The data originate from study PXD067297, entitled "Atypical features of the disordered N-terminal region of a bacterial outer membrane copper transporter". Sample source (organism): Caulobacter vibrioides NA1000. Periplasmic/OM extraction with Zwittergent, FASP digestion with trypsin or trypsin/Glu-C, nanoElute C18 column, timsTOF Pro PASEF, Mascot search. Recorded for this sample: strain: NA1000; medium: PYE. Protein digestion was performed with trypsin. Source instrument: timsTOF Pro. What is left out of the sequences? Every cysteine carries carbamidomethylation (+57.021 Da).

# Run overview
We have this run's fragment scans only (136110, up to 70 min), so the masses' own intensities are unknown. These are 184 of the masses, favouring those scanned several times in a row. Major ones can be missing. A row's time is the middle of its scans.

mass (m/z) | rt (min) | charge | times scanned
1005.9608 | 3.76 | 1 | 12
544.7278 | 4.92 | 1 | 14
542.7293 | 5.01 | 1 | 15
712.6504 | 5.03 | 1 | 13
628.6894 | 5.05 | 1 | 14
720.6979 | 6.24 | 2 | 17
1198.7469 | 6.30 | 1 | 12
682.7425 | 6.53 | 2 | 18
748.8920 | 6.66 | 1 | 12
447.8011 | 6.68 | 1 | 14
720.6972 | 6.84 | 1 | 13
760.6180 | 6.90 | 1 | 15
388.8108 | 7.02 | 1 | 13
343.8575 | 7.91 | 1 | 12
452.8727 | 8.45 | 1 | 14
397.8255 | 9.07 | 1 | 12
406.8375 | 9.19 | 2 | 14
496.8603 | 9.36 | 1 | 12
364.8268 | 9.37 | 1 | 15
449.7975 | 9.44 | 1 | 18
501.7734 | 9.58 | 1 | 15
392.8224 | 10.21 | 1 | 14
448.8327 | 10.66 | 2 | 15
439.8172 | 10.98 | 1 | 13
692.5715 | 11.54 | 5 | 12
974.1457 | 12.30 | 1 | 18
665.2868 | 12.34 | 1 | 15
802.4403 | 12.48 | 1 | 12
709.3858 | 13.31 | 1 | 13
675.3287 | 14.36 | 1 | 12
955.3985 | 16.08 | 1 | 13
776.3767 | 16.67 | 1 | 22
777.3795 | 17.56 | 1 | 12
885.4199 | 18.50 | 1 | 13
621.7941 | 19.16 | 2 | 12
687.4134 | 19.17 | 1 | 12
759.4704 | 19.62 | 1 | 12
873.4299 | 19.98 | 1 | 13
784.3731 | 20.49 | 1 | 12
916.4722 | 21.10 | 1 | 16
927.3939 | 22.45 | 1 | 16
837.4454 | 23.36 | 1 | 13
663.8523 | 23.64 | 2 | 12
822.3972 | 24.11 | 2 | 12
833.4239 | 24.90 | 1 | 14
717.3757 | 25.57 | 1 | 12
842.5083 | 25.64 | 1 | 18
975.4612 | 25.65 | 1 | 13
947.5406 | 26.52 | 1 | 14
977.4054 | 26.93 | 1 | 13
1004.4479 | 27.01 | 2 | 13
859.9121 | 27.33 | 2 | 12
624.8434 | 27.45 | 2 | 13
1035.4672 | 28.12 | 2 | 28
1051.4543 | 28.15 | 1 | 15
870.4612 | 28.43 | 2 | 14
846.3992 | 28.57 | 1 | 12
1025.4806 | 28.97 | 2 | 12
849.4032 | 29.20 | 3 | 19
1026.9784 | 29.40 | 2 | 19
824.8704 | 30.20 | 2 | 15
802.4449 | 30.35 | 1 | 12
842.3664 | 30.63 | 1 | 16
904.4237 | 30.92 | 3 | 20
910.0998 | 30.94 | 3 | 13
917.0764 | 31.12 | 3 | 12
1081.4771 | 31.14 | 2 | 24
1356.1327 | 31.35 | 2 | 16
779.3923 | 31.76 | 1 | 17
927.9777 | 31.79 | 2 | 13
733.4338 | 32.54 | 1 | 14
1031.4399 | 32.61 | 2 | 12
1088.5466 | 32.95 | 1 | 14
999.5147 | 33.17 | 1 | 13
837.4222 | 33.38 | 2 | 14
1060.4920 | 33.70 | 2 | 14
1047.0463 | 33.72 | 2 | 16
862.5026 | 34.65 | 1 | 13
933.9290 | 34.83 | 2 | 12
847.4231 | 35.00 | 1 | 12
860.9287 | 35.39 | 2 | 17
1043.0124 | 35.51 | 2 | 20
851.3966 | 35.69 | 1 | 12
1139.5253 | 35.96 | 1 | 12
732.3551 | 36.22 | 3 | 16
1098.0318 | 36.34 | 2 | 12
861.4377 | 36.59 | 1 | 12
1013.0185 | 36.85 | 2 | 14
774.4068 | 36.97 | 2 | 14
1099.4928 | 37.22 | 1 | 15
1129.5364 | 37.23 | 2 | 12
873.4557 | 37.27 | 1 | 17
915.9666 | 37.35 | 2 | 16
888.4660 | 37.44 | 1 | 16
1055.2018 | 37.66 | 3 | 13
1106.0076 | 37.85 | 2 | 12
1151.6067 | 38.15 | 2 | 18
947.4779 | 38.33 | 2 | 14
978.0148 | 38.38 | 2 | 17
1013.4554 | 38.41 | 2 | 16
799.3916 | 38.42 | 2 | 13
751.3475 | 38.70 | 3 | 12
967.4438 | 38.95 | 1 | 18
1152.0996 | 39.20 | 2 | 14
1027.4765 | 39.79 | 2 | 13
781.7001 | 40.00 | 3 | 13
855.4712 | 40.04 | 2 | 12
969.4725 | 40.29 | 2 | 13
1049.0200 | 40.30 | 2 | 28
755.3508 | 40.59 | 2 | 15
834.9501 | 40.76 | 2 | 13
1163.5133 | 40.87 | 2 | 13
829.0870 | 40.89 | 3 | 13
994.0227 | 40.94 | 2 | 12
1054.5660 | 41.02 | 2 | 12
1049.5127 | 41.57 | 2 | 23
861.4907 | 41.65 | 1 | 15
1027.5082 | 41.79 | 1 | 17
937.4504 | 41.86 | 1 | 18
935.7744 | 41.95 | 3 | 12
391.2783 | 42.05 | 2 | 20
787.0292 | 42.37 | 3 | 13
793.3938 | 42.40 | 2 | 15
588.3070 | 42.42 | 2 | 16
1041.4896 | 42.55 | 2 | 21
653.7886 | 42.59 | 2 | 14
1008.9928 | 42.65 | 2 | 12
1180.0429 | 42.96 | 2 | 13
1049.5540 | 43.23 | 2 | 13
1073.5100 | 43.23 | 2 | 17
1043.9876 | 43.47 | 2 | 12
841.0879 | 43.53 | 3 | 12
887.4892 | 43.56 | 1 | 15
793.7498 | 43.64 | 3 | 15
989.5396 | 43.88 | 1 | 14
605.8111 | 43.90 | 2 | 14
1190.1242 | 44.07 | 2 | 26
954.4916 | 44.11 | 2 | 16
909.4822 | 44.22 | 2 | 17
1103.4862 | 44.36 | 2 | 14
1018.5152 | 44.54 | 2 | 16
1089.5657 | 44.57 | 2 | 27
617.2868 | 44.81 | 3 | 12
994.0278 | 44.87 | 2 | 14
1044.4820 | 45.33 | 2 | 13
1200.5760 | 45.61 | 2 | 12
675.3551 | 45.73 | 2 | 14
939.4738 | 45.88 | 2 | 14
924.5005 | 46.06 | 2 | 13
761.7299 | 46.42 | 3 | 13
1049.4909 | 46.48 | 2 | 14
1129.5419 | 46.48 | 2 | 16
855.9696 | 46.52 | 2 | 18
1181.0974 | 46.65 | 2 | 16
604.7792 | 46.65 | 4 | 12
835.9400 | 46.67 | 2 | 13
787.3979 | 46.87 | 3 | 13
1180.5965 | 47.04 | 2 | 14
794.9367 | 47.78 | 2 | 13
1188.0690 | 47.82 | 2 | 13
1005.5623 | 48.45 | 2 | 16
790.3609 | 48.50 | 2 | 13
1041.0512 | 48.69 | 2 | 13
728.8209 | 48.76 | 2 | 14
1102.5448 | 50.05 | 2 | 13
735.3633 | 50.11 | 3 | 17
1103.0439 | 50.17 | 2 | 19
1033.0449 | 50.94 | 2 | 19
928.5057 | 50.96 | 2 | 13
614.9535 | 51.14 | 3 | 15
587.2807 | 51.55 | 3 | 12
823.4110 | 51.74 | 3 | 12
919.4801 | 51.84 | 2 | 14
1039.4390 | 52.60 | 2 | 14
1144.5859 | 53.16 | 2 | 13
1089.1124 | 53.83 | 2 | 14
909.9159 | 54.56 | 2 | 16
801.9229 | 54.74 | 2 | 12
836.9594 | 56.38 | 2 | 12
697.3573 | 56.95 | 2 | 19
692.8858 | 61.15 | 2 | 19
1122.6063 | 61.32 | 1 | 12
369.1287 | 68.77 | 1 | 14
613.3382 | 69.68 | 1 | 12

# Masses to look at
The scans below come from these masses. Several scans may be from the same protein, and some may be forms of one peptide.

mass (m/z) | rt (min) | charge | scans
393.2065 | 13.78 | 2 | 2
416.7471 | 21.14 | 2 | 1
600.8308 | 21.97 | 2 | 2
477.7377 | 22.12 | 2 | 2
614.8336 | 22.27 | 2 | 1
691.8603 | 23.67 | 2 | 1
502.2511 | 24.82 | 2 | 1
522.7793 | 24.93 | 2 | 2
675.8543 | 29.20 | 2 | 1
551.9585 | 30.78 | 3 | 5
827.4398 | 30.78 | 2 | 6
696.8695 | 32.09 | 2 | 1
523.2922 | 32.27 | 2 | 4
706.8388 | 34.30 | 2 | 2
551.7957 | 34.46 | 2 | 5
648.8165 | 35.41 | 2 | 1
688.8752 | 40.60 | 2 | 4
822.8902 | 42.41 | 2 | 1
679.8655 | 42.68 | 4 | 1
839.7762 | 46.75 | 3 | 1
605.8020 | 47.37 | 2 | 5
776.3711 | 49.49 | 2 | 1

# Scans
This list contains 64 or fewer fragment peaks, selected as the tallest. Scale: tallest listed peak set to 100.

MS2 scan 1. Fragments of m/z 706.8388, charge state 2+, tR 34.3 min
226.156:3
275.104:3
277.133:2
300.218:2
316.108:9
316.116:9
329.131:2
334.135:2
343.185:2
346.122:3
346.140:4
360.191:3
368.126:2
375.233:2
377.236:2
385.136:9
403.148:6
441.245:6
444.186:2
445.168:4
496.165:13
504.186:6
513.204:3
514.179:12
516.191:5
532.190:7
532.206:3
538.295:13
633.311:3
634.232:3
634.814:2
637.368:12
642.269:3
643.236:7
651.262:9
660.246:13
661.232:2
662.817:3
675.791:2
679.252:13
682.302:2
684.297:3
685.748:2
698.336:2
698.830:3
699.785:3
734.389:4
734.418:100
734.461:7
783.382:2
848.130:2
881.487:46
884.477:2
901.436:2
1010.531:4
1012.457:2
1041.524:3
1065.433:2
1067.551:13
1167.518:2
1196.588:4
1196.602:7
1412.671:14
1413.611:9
Possible peptides:
- ESQ[Deamidated]GEFPVYISR: 99%
Source protein: Aspartate-semialdehyde dehydrogenase (asd, A0A0H3C356)
Fragment annotation:
734.418: y6
881.487: y7
1412.671: parent
1067.551: y9
538.295: y4
679.252: b6
637.368: y5
514.179: b5-H2O
385.136: b4-H2O
651.262: a6
532.190: b5
441.245: y7(2+)
403.148: b4
1010.531: y8
1196.588: y10
346.122: b3
633.311: y11-H2O(2+)
360.191: internal PVY
375.233: y3
698.336: parent-NH3(2+)

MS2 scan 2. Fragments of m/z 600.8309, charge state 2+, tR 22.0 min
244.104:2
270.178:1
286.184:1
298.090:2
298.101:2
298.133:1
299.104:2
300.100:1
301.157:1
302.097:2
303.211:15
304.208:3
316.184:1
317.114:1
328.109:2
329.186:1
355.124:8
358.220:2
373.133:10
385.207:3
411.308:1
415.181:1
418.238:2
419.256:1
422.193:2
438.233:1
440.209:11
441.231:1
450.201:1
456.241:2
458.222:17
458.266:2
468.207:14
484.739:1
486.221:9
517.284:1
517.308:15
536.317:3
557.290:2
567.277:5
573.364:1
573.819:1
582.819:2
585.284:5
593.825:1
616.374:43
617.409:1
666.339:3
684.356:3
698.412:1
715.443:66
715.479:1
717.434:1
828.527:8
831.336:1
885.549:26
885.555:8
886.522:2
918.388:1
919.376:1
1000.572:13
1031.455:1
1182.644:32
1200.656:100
Possible peptides:
- EADGIVVVDKR: 99%
Source protein: Aspartate-semialdehyde dehydrogenase (asd, A0A0H3C356)
Fragment annotation:
1200.656: parent
715.443: y6
616.374: y5
885.549: y8
458.222: a5
303.211: y2
517.308: y4
468.207: b5-H2O
1000.572: y9
373.133: b4
486.221: b5
355.124: b4-H2O
828.527: y7
585.284: b6
567.277: b6-H2O
385.207: internal DGIV
684.356: b7
666.339: b7-H2O
418.238: y3
358.220: y6(2+)
557.290: a6
298.101: b3-H2O
698.412: y6-NH3
286.184: y2-NH3
270.178: internal GIV

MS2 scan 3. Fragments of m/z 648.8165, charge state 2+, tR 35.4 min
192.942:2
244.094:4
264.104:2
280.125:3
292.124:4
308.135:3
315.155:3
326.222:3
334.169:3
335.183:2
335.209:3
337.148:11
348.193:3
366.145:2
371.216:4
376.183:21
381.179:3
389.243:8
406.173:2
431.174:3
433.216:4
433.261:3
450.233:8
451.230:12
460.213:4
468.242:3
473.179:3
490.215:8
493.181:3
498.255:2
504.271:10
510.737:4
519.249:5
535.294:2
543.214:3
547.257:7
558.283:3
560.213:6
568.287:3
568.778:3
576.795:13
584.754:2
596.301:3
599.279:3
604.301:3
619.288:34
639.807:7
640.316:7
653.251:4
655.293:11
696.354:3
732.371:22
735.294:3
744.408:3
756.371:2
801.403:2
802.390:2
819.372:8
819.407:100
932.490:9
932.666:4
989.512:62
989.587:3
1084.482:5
Possible peptides:
- SGYGLSLDDELK: 99%
Source protein: Imidazolonepropionase (hutI, B8H2S2)
Fragment annotation:
819.407: y7
989.512: y9
619.288: y5
732.371: y6
576.795: y10(2+)
504.271: y4
932.490: y8
389.243: y3
639.807: parent-H2O(2+)
640.316: parent-NH3(2+)
547.257: b6-H2O
460.213: b5-H2O
431.174: internal SLDD
280.125: a3
568.287: y10-NH3(2+)
596.301: y11-H2O(2+)
801.403: y7-H2O
802.390: y7-NH3

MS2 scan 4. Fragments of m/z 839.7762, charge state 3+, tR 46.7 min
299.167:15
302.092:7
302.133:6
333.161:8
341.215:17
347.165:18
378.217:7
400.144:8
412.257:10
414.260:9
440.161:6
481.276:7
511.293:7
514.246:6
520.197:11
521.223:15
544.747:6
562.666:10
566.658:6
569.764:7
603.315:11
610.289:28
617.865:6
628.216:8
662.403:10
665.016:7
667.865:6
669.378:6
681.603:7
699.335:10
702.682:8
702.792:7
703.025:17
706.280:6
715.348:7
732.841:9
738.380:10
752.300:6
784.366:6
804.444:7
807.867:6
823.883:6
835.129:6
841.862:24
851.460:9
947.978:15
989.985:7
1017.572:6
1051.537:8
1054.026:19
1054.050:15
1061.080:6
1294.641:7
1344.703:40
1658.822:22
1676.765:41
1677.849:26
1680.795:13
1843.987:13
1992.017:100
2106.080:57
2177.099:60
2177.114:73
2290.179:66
Possible peptides:
- NIIANPNCSTAQLVVALKPLHDE: 90%
Source protein: Aspartate-semialdehyde dehydrogenase (asd, A0A0H3C356)
Fragment annotation:
1992.017: y18
2290.179: y21
2177.099: y20
2106.080: y19
610.289: y5
341.215: b3
947.978: y17(2+)
412.257: b4
738.380: y6
851.460: y7
400.144: y3
511.293: y9(2+)

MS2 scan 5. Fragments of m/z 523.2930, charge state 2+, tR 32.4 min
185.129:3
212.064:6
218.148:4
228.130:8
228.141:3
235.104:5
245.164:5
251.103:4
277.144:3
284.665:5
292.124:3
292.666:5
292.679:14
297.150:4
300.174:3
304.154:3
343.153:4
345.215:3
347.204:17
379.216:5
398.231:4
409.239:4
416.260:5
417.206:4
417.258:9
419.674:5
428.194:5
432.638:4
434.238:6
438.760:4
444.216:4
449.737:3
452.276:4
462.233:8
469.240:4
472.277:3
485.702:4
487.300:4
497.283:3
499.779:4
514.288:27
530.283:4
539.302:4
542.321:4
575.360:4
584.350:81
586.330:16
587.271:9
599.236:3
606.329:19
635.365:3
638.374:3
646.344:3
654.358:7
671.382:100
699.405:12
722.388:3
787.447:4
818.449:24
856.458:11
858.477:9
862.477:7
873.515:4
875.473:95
Possible peptides:
- GIGFSPAQIR: 99%
Source protein: Imidazolonepropionase (hutI, B8H2S2)
Fragment annotation:
671.382: y6
875.473: y8
584.350: y5
514.288: parent-H2O(2+)
818.449: y7
292.679: y5(2+)
462.233: b5
654.358: y6-NH3
434.238: a5
416.260: y3
487.300: y4

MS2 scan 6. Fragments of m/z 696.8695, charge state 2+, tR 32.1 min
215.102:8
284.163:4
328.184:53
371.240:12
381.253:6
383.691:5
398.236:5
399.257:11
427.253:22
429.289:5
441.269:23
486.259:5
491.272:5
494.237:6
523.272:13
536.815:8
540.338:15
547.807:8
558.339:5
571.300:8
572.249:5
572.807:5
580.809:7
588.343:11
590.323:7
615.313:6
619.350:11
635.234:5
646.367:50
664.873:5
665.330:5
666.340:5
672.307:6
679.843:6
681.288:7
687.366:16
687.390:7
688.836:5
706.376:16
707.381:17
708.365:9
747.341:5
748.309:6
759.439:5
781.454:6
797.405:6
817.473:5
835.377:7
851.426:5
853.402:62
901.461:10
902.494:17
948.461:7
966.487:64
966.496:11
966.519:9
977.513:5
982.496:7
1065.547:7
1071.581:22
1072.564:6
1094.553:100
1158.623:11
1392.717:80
Possible peptides:
- VDLVLM[Oxidation]SAGGSISK: 90%
Source protein: Aspartate-semialdehyde dehydrogenase (asd, A0A0H3C356)
Fragment annotation:
853.402: y9
328.184: b3
441.269: internal DLVL
427.253: b4
902.494: y10-CH4SO
687.366: b6
706.376: y8
540.338: b5
966.496: y10
619.350: y7
399.257: a4
215.102: b2
1065.547: y11
664.873: parent-CH4SO(2+)

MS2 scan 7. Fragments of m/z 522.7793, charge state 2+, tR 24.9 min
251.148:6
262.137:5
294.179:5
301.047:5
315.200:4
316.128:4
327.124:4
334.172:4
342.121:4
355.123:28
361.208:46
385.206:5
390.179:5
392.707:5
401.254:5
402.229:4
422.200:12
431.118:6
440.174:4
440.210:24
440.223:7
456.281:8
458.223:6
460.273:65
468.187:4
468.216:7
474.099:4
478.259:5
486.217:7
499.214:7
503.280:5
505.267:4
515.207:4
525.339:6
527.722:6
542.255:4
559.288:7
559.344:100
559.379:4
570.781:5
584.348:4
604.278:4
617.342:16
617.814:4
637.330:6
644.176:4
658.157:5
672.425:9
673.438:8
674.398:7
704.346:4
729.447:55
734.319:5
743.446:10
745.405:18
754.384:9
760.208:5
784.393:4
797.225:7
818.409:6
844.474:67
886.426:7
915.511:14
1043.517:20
Compared with scan 2, the neutral mass is about 156.10 Da lighter. Shared peaks include that scan's b5. Shifted by that mass: that scan's y3 to 262.137 (y2 here), y4 to 361.208 (y3 here), y5 to 460.273 (y4 here), y6 to 559.344 (y5 here), y7 to 672.425 (y6 here).
Possible peptides:
- EADGIVVVDK: 99%
Source protein: Aspartate-semialdehyde dehydrogenase (asd, A0A0H3C356)
Fragment annotation:
559.344: y5
844.474: y8
460.273: y4
729.447: y7
361.208: y3
355.123: b4-H2O
915.511: y9
672.425: y6
486.217: b5
458.223: a5
385.206: internal DGIV
262.137: y2

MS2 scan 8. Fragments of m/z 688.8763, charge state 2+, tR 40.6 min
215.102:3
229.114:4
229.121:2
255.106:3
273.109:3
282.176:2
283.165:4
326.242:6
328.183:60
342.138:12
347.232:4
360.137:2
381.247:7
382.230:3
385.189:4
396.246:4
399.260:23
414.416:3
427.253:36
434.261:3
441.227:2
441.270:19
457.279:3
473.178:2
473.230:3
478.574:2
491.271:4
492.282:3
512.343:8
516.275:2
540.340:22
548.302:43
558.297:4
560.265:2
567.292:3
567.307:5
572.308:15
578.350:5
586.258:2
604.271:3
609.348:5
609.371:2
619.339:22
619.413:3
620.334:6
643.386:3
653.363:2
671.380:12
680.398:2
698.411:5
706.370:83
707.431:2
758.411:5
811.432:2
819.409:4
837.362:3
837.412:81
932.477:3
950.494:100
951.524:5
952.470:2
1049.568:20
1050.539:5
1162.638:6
Compared with scan 6, this peptide measures about 15.99 Da lighter. Shared peaks include that scan's b2, b3, b4, b5, y7 and y8. Shifted by that mass: that scan's b6 to 671.380, y9 to 837.412, y10 to 950.494, y11 to 1049.568.
Possible peptides:
- VDLVLMSAGGSISK: 99%
Source protein: Aspartate-semialdehyde dehydrogenase (asd, A0A0H3C356)
Fragment annotation:
950.494: y10
706.370: y8
837.412: y9
328.183: b3
548.302: y6
427.253: b4
399.260: a4
619.339: y7
540.340: b5
1049.568: y11
441.270: internal DLVL
671.380: b6
512.343: a5
326.242: internal LVL
1162.638: y12
758.411: b7
819.409: y9-H2O
347.232: y3
932.477: y10-H2O
434.261: y4
215.102: b2
643.386: a6
811.432: b8-H2O
516.275: y11-H2O(2+)
653.363: b6-H2O

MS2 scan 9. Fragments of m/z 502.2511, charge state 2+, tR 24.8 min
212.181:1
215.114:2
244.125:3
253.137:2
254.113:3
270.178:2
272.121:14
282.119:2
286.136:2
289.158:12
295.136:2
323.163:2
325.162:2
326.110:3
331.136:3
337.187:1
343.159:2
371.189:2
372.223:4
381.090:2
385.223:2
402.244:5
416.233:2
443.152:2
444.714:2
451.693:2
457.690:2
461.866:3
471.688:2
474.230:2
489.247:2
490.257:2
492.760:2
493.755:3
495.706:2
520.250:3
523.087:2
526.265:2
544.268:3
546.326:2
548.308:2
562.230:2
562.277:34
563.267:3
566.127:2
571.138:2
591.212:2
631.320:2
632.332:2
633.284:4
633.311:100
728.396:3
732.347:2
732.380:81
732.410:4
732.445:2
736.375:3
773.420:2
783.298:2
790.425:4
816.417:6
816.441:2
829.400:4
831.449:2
Possible peptides:
- DGVVACLGGR: 99%
Source protein: Imidazolonepropionase (hutI, B8H2S2)
Fragment annotation:
633.311: y6
732.380: y7
562.277: y5
272.121: b3
289.158: y3
402.244: y4
829.400: b9
244.125: a3
254.113: b3-H2O
831.449: y8
270.178: internal VVA
385.223: y4-NH3
371.189: b4
416.233: y8(2+)
215.114: y2-NH3

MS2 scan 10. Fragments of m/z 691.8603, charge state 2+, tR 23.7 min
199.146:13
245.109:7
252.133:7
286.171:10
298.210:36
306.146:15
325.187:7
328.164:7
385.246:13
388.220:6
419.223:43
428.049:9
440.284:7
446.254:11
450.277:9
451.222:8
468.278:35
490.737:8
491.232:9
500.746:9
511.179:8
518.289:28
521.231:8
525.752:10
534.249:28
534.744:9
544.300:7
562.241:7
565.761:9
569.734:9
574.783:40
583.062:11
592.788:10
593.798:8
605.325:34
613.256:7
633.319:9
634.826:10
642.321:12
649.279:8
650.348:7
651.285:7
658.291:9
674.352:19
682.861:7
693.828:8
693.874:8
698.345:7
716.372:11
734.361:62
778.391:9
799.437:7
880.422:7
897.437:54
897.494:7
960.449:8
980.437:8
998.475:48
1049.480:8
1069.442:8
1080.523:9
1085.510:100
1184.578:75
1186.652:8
Possible peptides:
- VVVSTYQ[Deamidated]SVSGAGK: 99%
Source protein: Aspartate-semialdehyde dehydrogenase (asd, A0A0H3C356)
Fragment annotation:
1085.510: y11
1184.578: y12
734.361: y8
897.437: y9
998.475: y10
419.223: y5
298.210: b3
468.278: b5-H2O
605.325: y7
534.249: y11-H2O(2+)
518.289: y6
385.246: b4
199.146: b2
642.321: y13(2+)
592.788: y12(2+)
534.744: y11-NH3(2+)
778.391: b7
491.232: y10-NH3(2+)
633.319: y13-H2O(2+)
490.737: y10-H2O(2+)
682.861: parent-H2O(2+)
880.422: y9-NH3

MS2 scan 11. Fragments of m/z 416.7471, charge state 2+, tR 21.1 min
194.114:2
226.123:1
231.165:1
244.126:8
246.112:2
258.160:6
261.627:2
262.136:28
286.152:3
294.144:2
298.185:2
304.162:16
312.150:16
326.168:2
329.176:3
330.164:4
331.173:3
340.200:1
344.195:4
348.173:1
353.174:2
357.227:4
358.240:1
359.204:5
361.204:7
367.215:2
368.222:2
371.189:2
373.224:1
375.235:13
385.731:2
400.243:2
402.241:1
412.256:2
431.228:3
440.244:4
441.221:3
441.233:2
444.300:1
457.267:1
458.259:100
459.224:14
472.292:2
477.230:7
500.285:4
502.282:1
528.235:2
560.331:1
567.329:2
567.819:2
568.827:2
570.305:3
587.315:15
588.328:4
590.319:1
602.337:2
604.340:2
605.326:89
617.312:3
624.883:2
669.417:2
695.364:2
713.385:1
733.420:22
Possible peptides:
- VKFPVDK: 99%
Source protein: Aspartate-semialdehyde dehydrogenase (asd, A0A0H3C356)
Fragment annotation:
458.259: y4
605.326: y5
262.136: y2
733.420: y6
587.315: y5-H2O
459.224: internal FPVD
375.235: b3
244.126: y2-H2O
361.204: y3
344.195: internal FPV
440.244: y4-H2O
357.227: b3-H2O
472.292: b4
367.215: y6(2+)
441.233: y4-NH3
373.224: internal KFP

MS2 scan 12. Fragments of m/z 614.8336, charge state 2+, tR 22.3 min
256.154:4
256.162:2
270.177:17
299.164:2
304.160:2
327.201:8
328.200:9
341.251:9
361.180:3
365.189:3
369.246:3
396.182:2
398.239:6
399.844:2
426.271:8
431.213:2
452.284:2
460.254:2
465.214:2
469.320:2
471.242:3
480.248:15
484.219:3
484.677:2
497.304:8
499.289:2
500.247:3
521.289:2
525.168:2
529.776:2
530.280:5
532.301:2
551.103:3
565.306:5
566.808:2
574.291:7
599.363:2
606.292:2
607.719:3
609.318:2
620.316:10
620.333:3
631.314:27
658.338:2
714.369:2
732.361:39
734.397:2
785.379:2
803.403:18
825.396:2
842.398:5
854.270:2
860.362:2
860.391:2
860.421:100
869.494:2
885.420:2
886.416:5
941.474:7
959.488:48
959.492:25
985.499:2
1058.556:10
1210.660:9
Possible peptides:
- VAVVGATGNVGRE: 99%
Source protein: Aspartate-semialdehyde dehydrogenase (asd, A0A0H3C356)
Fragment annotation:
860.421: y9
732.361: y7
631.314: y6
959.492: y10
803.403: y8
270.177: b3
480.248: y10(2+)
1058.556: y11
341.251: a4
497.304: b6
327.201: internal AVVG
426.271: b5
941.474: y10-H2O
574.291: y5
565.306: y12(2+)
842.398: y9-H2O
369.246: b4
361.180: y3
471.242: y10-H2O(2+)
460.254: y4
529.776: y11(2+)
785.379: y8-H2O
532.301: b12-H2O(2+)
304.160: y2

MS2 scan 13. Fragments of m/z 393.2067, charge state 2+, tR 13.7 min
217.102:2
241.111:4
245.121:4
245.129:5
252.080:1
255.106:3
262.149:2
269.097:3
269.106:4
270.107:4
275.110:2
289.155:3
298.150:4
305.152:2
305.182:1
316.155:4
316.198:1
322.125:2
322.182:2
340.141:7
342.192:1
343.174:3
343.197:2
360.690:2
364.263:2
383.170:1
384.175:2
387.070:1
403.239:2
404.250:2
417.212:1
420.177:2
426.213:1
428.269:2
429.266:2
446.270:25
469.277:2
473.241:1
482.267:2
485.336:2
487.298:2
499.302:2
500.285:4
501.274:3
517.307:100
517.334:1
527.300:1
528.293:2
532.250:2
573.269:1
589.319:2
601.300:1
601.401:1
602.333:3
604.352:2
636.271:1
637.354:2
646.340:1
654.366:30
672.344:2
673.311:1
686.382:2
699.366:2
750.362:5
Possible peptides:
- MHAIASR: 98%
Source protein: Aspartate-semialdehyde dehydrogenase (asd, A0A0H3C356)
Fragment annotation:
517.307: y5
654.366: y6
446.270: y4
340.141: b3
245.121: y2-NH3
269.106: b2
241.111: a2
500.285: y5-NH3
262.149: y2
343.197: internal AIAS

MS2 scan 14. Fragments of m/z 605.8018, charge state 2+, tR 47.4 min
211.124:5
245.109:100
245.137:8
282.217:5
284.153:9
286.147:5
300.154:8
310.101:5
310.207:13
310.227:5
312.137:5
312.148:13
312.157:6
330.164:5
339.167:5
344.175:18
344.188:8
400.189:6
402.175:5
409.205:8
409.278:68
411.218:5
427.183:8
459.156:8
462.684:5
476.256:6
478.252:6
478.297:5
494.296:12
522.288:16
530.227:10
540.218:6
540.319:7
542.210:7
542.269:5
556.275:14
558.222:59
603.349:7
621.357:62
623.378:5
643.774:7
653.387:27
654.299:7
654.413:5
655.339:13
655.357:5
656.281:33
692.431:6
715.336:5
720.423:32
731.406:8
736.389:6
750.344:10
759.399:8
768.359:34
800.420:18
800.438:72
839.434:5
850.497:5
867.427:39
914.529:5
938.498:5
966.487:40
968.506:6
Possible peptides:
- MDPDVPLVVPE: 99%
Source protein: Aspartate-semialdehyde dehydrogenase (asd, A0A0H3C356)
Fragment annotation:
245.109: y2
409.278: internal VPLV
621.357: internal PDVPLV
558.222: b5
966.487: b9
867.427: b8
768.359: b7
653.387: y6
522.288: internal PDVPL
530.227: a5
750.344: b7-H2O
427.183: internal DPDV
409.205: internal PDVP
459.156: b4
344.188: y3
540.218: b5-H2O
312.157: internal PDV
839.434: a8
938.498: a9

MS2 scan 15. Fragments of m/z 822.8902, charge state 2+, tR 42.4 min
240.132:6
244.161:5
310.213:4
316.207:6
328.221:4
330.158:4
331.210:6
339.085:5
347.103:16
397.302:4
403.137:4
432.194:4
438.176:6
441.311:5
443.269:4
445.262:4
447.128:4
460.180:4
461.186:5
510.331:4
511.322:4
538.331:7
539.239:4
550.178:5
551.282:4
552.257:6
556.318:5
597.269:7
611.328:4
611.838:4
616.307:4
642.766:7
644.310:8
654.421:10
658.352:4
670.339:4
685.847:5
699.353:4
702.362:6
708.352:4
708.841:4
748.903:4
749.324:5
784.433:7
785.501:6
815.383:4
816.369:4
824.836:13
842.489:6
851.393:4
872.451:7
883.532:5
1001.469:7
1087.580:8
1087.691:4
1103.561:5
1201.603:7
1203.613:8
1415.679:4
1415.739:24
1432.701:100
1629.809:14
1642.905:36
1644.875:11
Possible peptides:
- ACDLAIWDVERPAE: 45%
- other: 55%
Source protein: Imidazolonepropionase (hutI, B8H2S2), if the peptide is right
Fragment annotation:
347.103: b3
644.310: b6
1001.469: y8
460.180: b4
432.194: a4
815.383: y7

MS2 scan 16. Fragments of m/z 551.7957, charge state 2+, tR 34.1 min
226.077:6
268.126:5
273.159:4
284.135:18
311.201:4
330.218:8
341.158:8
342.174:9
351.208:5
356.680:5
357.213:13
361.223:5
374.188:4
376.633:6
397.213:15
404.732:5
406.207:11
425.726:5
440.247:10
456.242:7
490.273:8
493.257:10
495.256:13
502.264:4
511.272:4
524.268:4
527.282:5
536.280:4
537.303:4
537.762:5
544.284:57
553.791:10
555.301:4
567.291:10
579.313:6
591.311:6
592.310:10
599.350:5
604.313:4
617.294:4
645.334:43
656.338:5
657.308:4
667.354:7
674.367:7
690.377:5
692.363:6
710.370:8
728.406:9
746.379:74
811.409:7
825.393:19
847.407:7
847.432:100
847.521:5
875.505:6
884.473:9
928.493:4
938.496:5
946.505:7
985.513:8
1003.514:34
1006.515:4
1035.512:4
Possible peptides:
- VGVTTTFLGAH: 99%
Source protein: Imidazolonepropionase (hutI, B8H2S2)
Fragment annotation:
847.432: y8
746.379: y7
544.284: y5
645.334: y6
1003.514: y10
284.135: y3
397.213: y4
357.213: b4
493.257: y10-H2O(2+)
440.247: b5-H2O
985.513: y10-H2O
946.505: y9
502.264: y10(2+)
928.493: y9-H2O

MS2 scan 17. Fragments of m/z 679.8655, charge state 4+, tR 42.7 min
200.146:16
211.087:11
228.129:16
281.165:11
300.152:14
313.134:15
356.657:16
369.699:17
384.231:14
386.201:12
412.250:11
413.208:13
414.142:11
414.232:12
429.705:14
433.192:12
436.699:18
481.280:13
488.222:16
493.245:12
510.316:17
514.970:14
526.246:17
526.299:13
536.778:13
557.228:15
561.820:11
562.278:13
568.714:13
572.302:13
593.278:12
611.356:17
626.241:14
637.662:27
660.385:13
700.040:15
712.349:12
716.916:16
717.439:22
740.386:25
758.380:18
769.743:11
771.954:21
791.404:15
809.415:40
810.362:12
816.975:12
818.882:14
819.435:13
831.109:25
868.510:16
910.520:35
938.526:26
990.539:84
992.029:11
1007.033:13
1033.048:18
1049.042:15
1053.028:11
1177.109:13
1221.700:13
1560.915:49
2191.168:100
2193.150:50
Compared with scan 4, this peptide measures about 199.13 Da heavier. Recurring here: scan 4's b4. Moved by the same mass: that scan's y5 to 809.415 (y7 here), y18 to 2191.168 (y20 here).
Possible peptides:
- NIIANPNCSTAQLVVALKPLHDEAK: 90%
Source protein: Aspartate-semialdehyde dehydrogenase (asd, A0A0H3C356)
Fragment annotation:
2191.168: y20
990.539: y18(2+)
1560.915: y14
809.415: y7
910.520: y17(2+)
771.954: y14-H2O(2+)
716.916: y13(2+)
791.404: y7-H2O
1177.109: b22-NH3(2+)
526.299: b5
660.385: y12(2+)
414.232: internal TAQL
712.349: y6
412.250: b4

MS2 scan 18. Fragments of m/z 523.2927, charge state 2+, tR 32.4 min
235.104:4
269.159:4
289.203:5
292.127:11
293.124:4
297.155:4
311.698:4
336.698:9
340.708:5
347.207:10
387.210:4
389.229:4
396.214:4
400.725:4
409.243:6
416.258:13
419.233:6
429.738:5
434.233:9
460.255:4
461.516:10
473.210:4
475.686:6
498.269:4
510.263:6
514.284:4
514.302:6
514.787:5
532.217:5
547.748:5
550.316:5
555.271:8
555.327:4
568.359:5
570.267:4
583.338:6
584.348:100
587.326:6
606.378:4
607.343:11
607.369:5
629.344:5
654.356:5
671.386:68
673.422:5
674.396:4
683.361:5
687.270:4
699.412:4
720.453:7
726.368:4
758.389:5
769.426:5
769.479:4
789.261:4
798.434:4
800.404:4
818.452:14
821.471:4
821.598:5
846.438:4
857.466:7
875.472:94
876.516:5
The same precursor as scan 5 and at about the same time. The peaks in common include that scan's y3, y5, y6, y7 and y8.
Possible peptides:
- GIGFSPAQIR: 99%
Source protein: Imidazolonepropionase (hutI, B8H2S2)
Fragment annotation:
584.348: y5
875.472: y8
671.386: y6
818.452: y7
416.258: y3
292.127: internal GFS
857.466: y8-H2O
758.389: b8
514.787: parent-NH3(2+)
654.356: y6-NH3
297.155: internal PAQ
514.284: parent-H2O(2+)
400.725: y7-H2O(2+)

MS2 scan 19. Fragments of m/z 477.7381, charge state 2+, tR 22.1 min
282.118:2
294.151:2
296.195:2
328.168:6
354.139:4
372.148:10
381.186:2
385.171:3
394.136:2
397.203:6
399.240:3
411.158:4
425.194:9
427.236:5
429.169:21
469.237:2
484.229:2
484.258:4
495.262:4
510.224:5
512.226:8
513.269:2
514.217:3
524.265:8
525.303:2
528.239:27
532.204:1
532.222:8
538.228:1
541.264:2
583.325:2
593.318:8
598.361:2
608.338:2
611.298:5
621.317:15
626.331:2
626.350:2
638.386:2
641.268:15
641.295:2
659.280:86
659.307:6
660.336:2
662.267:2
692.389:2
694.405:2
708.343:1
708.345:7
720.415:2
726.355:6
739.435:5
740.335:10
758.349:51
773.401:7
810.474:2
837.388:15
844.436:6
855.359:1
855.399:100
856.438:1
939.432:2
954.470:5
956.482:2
Possible peptides:
- VPVMVGHSE: 99%
Source protein: Aspartate-semialdehyde dehydrogenase (asd, A0A0H3C356)
Fragment annotation:
855.399: y8
659.280: y6
758.349: y7
528.239: y5
429.169: y4
621.317: internal PVMVGH
641.268: y6-H2O
837.388: y8-H2O
372.148: y3
740.335: y7-H2O
425.194: internal MVGH
328.168: internal PVM
510.224: y5-H2O
954.470: parent
427.236: b4
411.158: y4-H2O
354.139: y3-H2O
484.258: internal PVMVG
399.240: a4
282.118: internal GHS
381.186: internal VGHS
583.325: b6
296.195: b3

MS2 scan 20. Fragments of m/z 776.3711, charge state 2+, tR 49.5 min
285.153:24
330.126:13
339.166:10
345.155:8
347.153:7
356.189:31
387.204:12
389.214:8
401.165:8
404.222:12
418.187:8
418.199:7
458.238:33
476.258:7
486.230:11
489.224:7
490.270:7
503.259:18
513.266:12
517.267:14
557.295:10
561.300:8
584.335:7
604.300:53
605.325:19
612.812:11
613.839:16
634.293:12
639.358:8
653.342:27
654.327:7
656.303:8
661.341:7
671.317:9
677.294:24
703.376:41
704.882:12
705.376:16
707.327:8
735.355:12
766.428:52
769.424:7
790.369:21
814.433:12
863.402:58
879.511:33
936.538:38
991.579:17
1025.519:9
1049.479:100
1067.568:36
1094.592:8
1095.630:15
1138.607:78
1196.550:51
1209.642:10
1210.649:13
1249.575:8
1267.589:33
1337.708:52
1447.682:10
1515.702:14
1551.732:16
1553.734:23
Possible peptides:
- NGLAFWCVSDNLR: 99%
Source protein: Aspartate-semialdehyde dehydrogenase (asd, A0A0H3C356)
Fragment annotation:
1049.479: y8
863.402: y7
604.300: y5
1196.550: y9
703.376: y6
1267.589: y10
356.189: b4
285.153: b3
503.259: b5
1551.732: parent
517.267: y4
634.293: y10(2+)
486.230: b5-NH3
339.166: b4-NH3
671.317: b6-H2O
1249.575: y10-H2O
389.214: internal GLAF

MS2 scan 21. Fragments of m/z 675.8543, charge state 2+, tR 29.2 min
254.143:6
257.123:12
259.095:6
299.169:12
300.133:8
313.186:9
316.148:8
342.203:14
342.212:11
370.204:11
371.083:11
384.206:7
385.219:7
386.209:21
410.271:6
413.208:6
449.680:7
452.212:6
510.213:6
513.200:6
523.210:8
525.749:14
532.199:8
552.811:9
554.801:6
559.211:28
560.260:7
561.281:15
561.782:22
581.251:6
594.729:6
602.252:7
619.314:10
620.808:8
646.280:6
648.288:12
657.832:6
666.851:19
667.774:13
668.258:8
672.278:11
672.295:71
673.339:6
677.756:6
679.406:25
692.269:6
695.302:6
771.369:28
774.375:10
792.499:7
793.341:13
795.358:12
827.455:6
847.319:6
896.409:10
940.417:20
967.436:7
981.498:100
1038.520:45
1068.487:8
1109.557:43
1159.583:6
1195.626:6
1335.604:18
Possible peptides:
- IGAAGPIVIDNSSH: 99%
Source protein: Aspartate-semialdehyde dehydrogenase (asd, A0A0H3C356)
Fragment annotation:
981.498: y9
672.295: y6
1038.520: y10
1109.557: y11
559.211: y5
771.369: y7
679.406: b8
666.851: parent-H2O(2+)
257.123: internal GAAG
342.212: a5
370.204: b5
619.314: y13(2+)
313.186: b4
792.499: b9
1195.626: b13

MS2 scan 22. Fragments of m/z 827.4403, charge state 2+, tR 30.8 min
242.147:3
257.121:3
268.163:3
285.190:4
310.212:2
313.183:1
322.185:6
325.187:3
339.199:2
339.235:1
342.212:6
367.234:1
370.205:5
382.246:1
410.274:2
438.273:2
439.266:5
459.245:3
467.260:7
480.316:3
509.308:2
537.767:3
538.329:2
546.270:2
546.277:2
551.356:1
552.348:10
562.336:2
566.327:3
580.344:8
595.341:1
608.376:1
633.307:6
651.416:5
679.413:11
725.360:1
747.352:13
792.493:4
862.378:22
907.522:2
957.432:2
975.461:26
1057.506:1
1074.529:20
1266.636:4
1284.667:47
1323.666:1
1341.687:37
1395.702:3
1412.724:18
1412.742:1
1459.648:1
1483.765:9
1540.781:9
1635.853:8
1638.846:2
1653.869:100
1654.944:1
Against scan 21, the neutral mass is about 303.17 Da heavier. The peaks in common include that scan's b4, b5, b8 and b9. Moved by the same mass: that scan's y5 to 862.378 (y7 here), y6 to 975.461 (y8 here), y7 to 1074.529 (y9 here), y9 to 1284.667 (y11 here), y10 to 1341.687 (y12 here).
Possible peptides:
- IGAAGPIVIDNSSHFR: 99%
Source protein: Aspartate-semialdehyde dehydrogenase (asd, A0A0H3C356)
Fragment annotation:
1653.869: parent
1284.667: y11
1341.687: y12
975.461: y8
862.378: y7
1074.529: y9
1412.724: y13
747.352: y6
679.413: b8
552.348: a7
1540.781: y15
1483.765: y14
580.344: b7
467.260: b6
322.185: y2
342.212: a5
633.307: y5
370.205: b5
651.416: a8
439.266: a6
792.493: b9
285.190: a4
459.245: y3
537.767: y9(2+)
268.163: internal GPI
242.147: b3
1395.702: y13-NH3
339.199: internal AGPI
546.277: y4
907.522: b10
562.336: b7-H2O
310.212: internal PIV
313.183: b4
367.234: internal GPIV
1323.666: y12-H2O
1057.506: y9-NH3

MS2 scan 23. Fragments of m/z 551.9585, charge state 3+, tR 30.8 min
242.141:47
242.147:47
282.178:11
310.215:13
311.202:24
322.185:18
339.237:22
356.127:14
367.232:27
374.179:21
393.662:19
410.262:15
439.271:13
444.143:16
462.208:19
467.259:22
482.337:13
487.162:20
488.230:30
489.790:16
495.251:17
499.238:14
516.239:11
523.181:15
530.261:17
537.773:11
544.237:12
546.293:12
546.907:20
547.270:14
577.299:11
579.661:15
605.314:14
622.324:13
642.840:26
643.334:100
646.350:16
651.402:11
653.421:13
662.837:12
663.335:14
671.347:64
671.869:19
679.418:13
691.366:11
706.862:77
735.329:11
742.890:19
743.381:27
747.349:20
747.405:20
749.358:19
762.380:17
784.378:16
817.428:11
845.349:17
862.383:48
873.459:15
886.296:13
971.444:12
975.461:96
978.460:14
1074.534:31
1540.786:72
The same neutral mass as scan 22, in a different charge state and at about the same time. Shared peaks include that scan's b8, y2, y6, y7, y8, y9, y9(2+) and y15.
Possible peptides:
- IGAAGPIVIDNSSHFR: 99%
Source protein: Aspartate-semialdehyde dehydrogenase (asd, A0A0H3C356)
Fragment annotation:
975.461: y8
706.862: y13(2+)
1540.786: y15
671.347: y12(2+)
862.383: y7
242.147: b3
1074.534: y9
488.230: y8(2+)
367.232: internal GPIV
642.840: y11(2+)
467.259: b6
374.179: y6(2+)
747.349: y6
322.185: y2
845.349: y7-NH3
762.380: y15-NH3(2+)
663.335: y12-NH3(2+) M+1
679.418: b8
546.293: parent-NH3(3+)
662.837: y12-NH3(2+)
537.773: y9(2+)

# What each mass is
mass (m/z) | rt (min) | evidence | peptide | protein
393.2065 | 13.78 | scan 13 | MHAIASR | asd
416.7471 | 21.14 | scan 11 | VKFPVDK | asd
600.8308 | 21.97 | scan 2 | EADGIVVVDKR | asd
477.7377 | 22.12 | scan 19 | VPVMVGHSE | asd
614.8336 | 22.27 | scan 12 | VAVVGATGNVGRE | asd
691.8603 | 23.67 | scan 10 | VVVSTYQ[Deamidated]SVSGAGK | asd
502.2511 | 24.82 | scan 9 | DGVVACLGGR | hutI
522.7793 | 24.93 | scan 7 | EADGIVVVDK | asd
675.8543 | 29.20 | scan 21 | IGAAGPIVIDNSSH | asd
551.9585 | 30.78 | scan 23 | IGAAGPIVIDNSSHFR | asd
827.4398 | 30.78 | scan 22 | IGAAGPIVIDNSSHFR | asd
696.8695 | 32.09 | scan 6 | VDLVLM[Oxidation]SAGGSISK | asd
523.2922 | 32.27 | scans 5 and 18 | GIGFSPAQIR | hutI
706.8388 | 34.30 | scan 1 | ESQ[Deamidated]GEFPVYISR | asd
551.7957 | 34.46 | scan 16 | VGVTTTFLGAH | hutI
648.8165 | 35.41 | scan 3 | SGYGLSLDDELK | hutI
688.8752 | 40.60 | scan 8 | VDLVLMSAGGSISK | asd
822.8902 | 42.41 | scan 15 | ACDLAIWDVERPAE (only a guess) | hutI, if the peptide is right
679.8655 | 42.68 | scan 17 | NIIANPNCSTAQLVVALKPLHDEAK | asd
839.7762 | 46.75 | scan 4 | NIIANPNCSTAQLVVALKPLHDE | asd
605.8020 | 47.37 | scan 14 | MDPDVPLVVPE | asd
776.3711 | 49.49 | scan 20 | NGLAFWCVSDNLR | asd

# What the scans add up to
- Scans 1, 2, 4, 6, 7, 8, 10, 11, 12, 13, 14, 17, 19, 20, 21, 22 and 23: 15 peptides of Aspartate-semialdehyde dehydrogenase (asd, A0A0H3C356). These scans cover residues 5-17, 25-38, 65-78, 84-110, 122-146, 150-163, 235-243, 264-274, 284-295 and 304-316 of its 342 residues.
- Scans 3, 5, 9, 16 and 18: 4 peptides of Imidazolonepropionase (hutI, B8H2S2). These scans cover residues 27-36, 140-151, 165-175 and 215-224 of its 401 residues. Scan 15 may belong here too.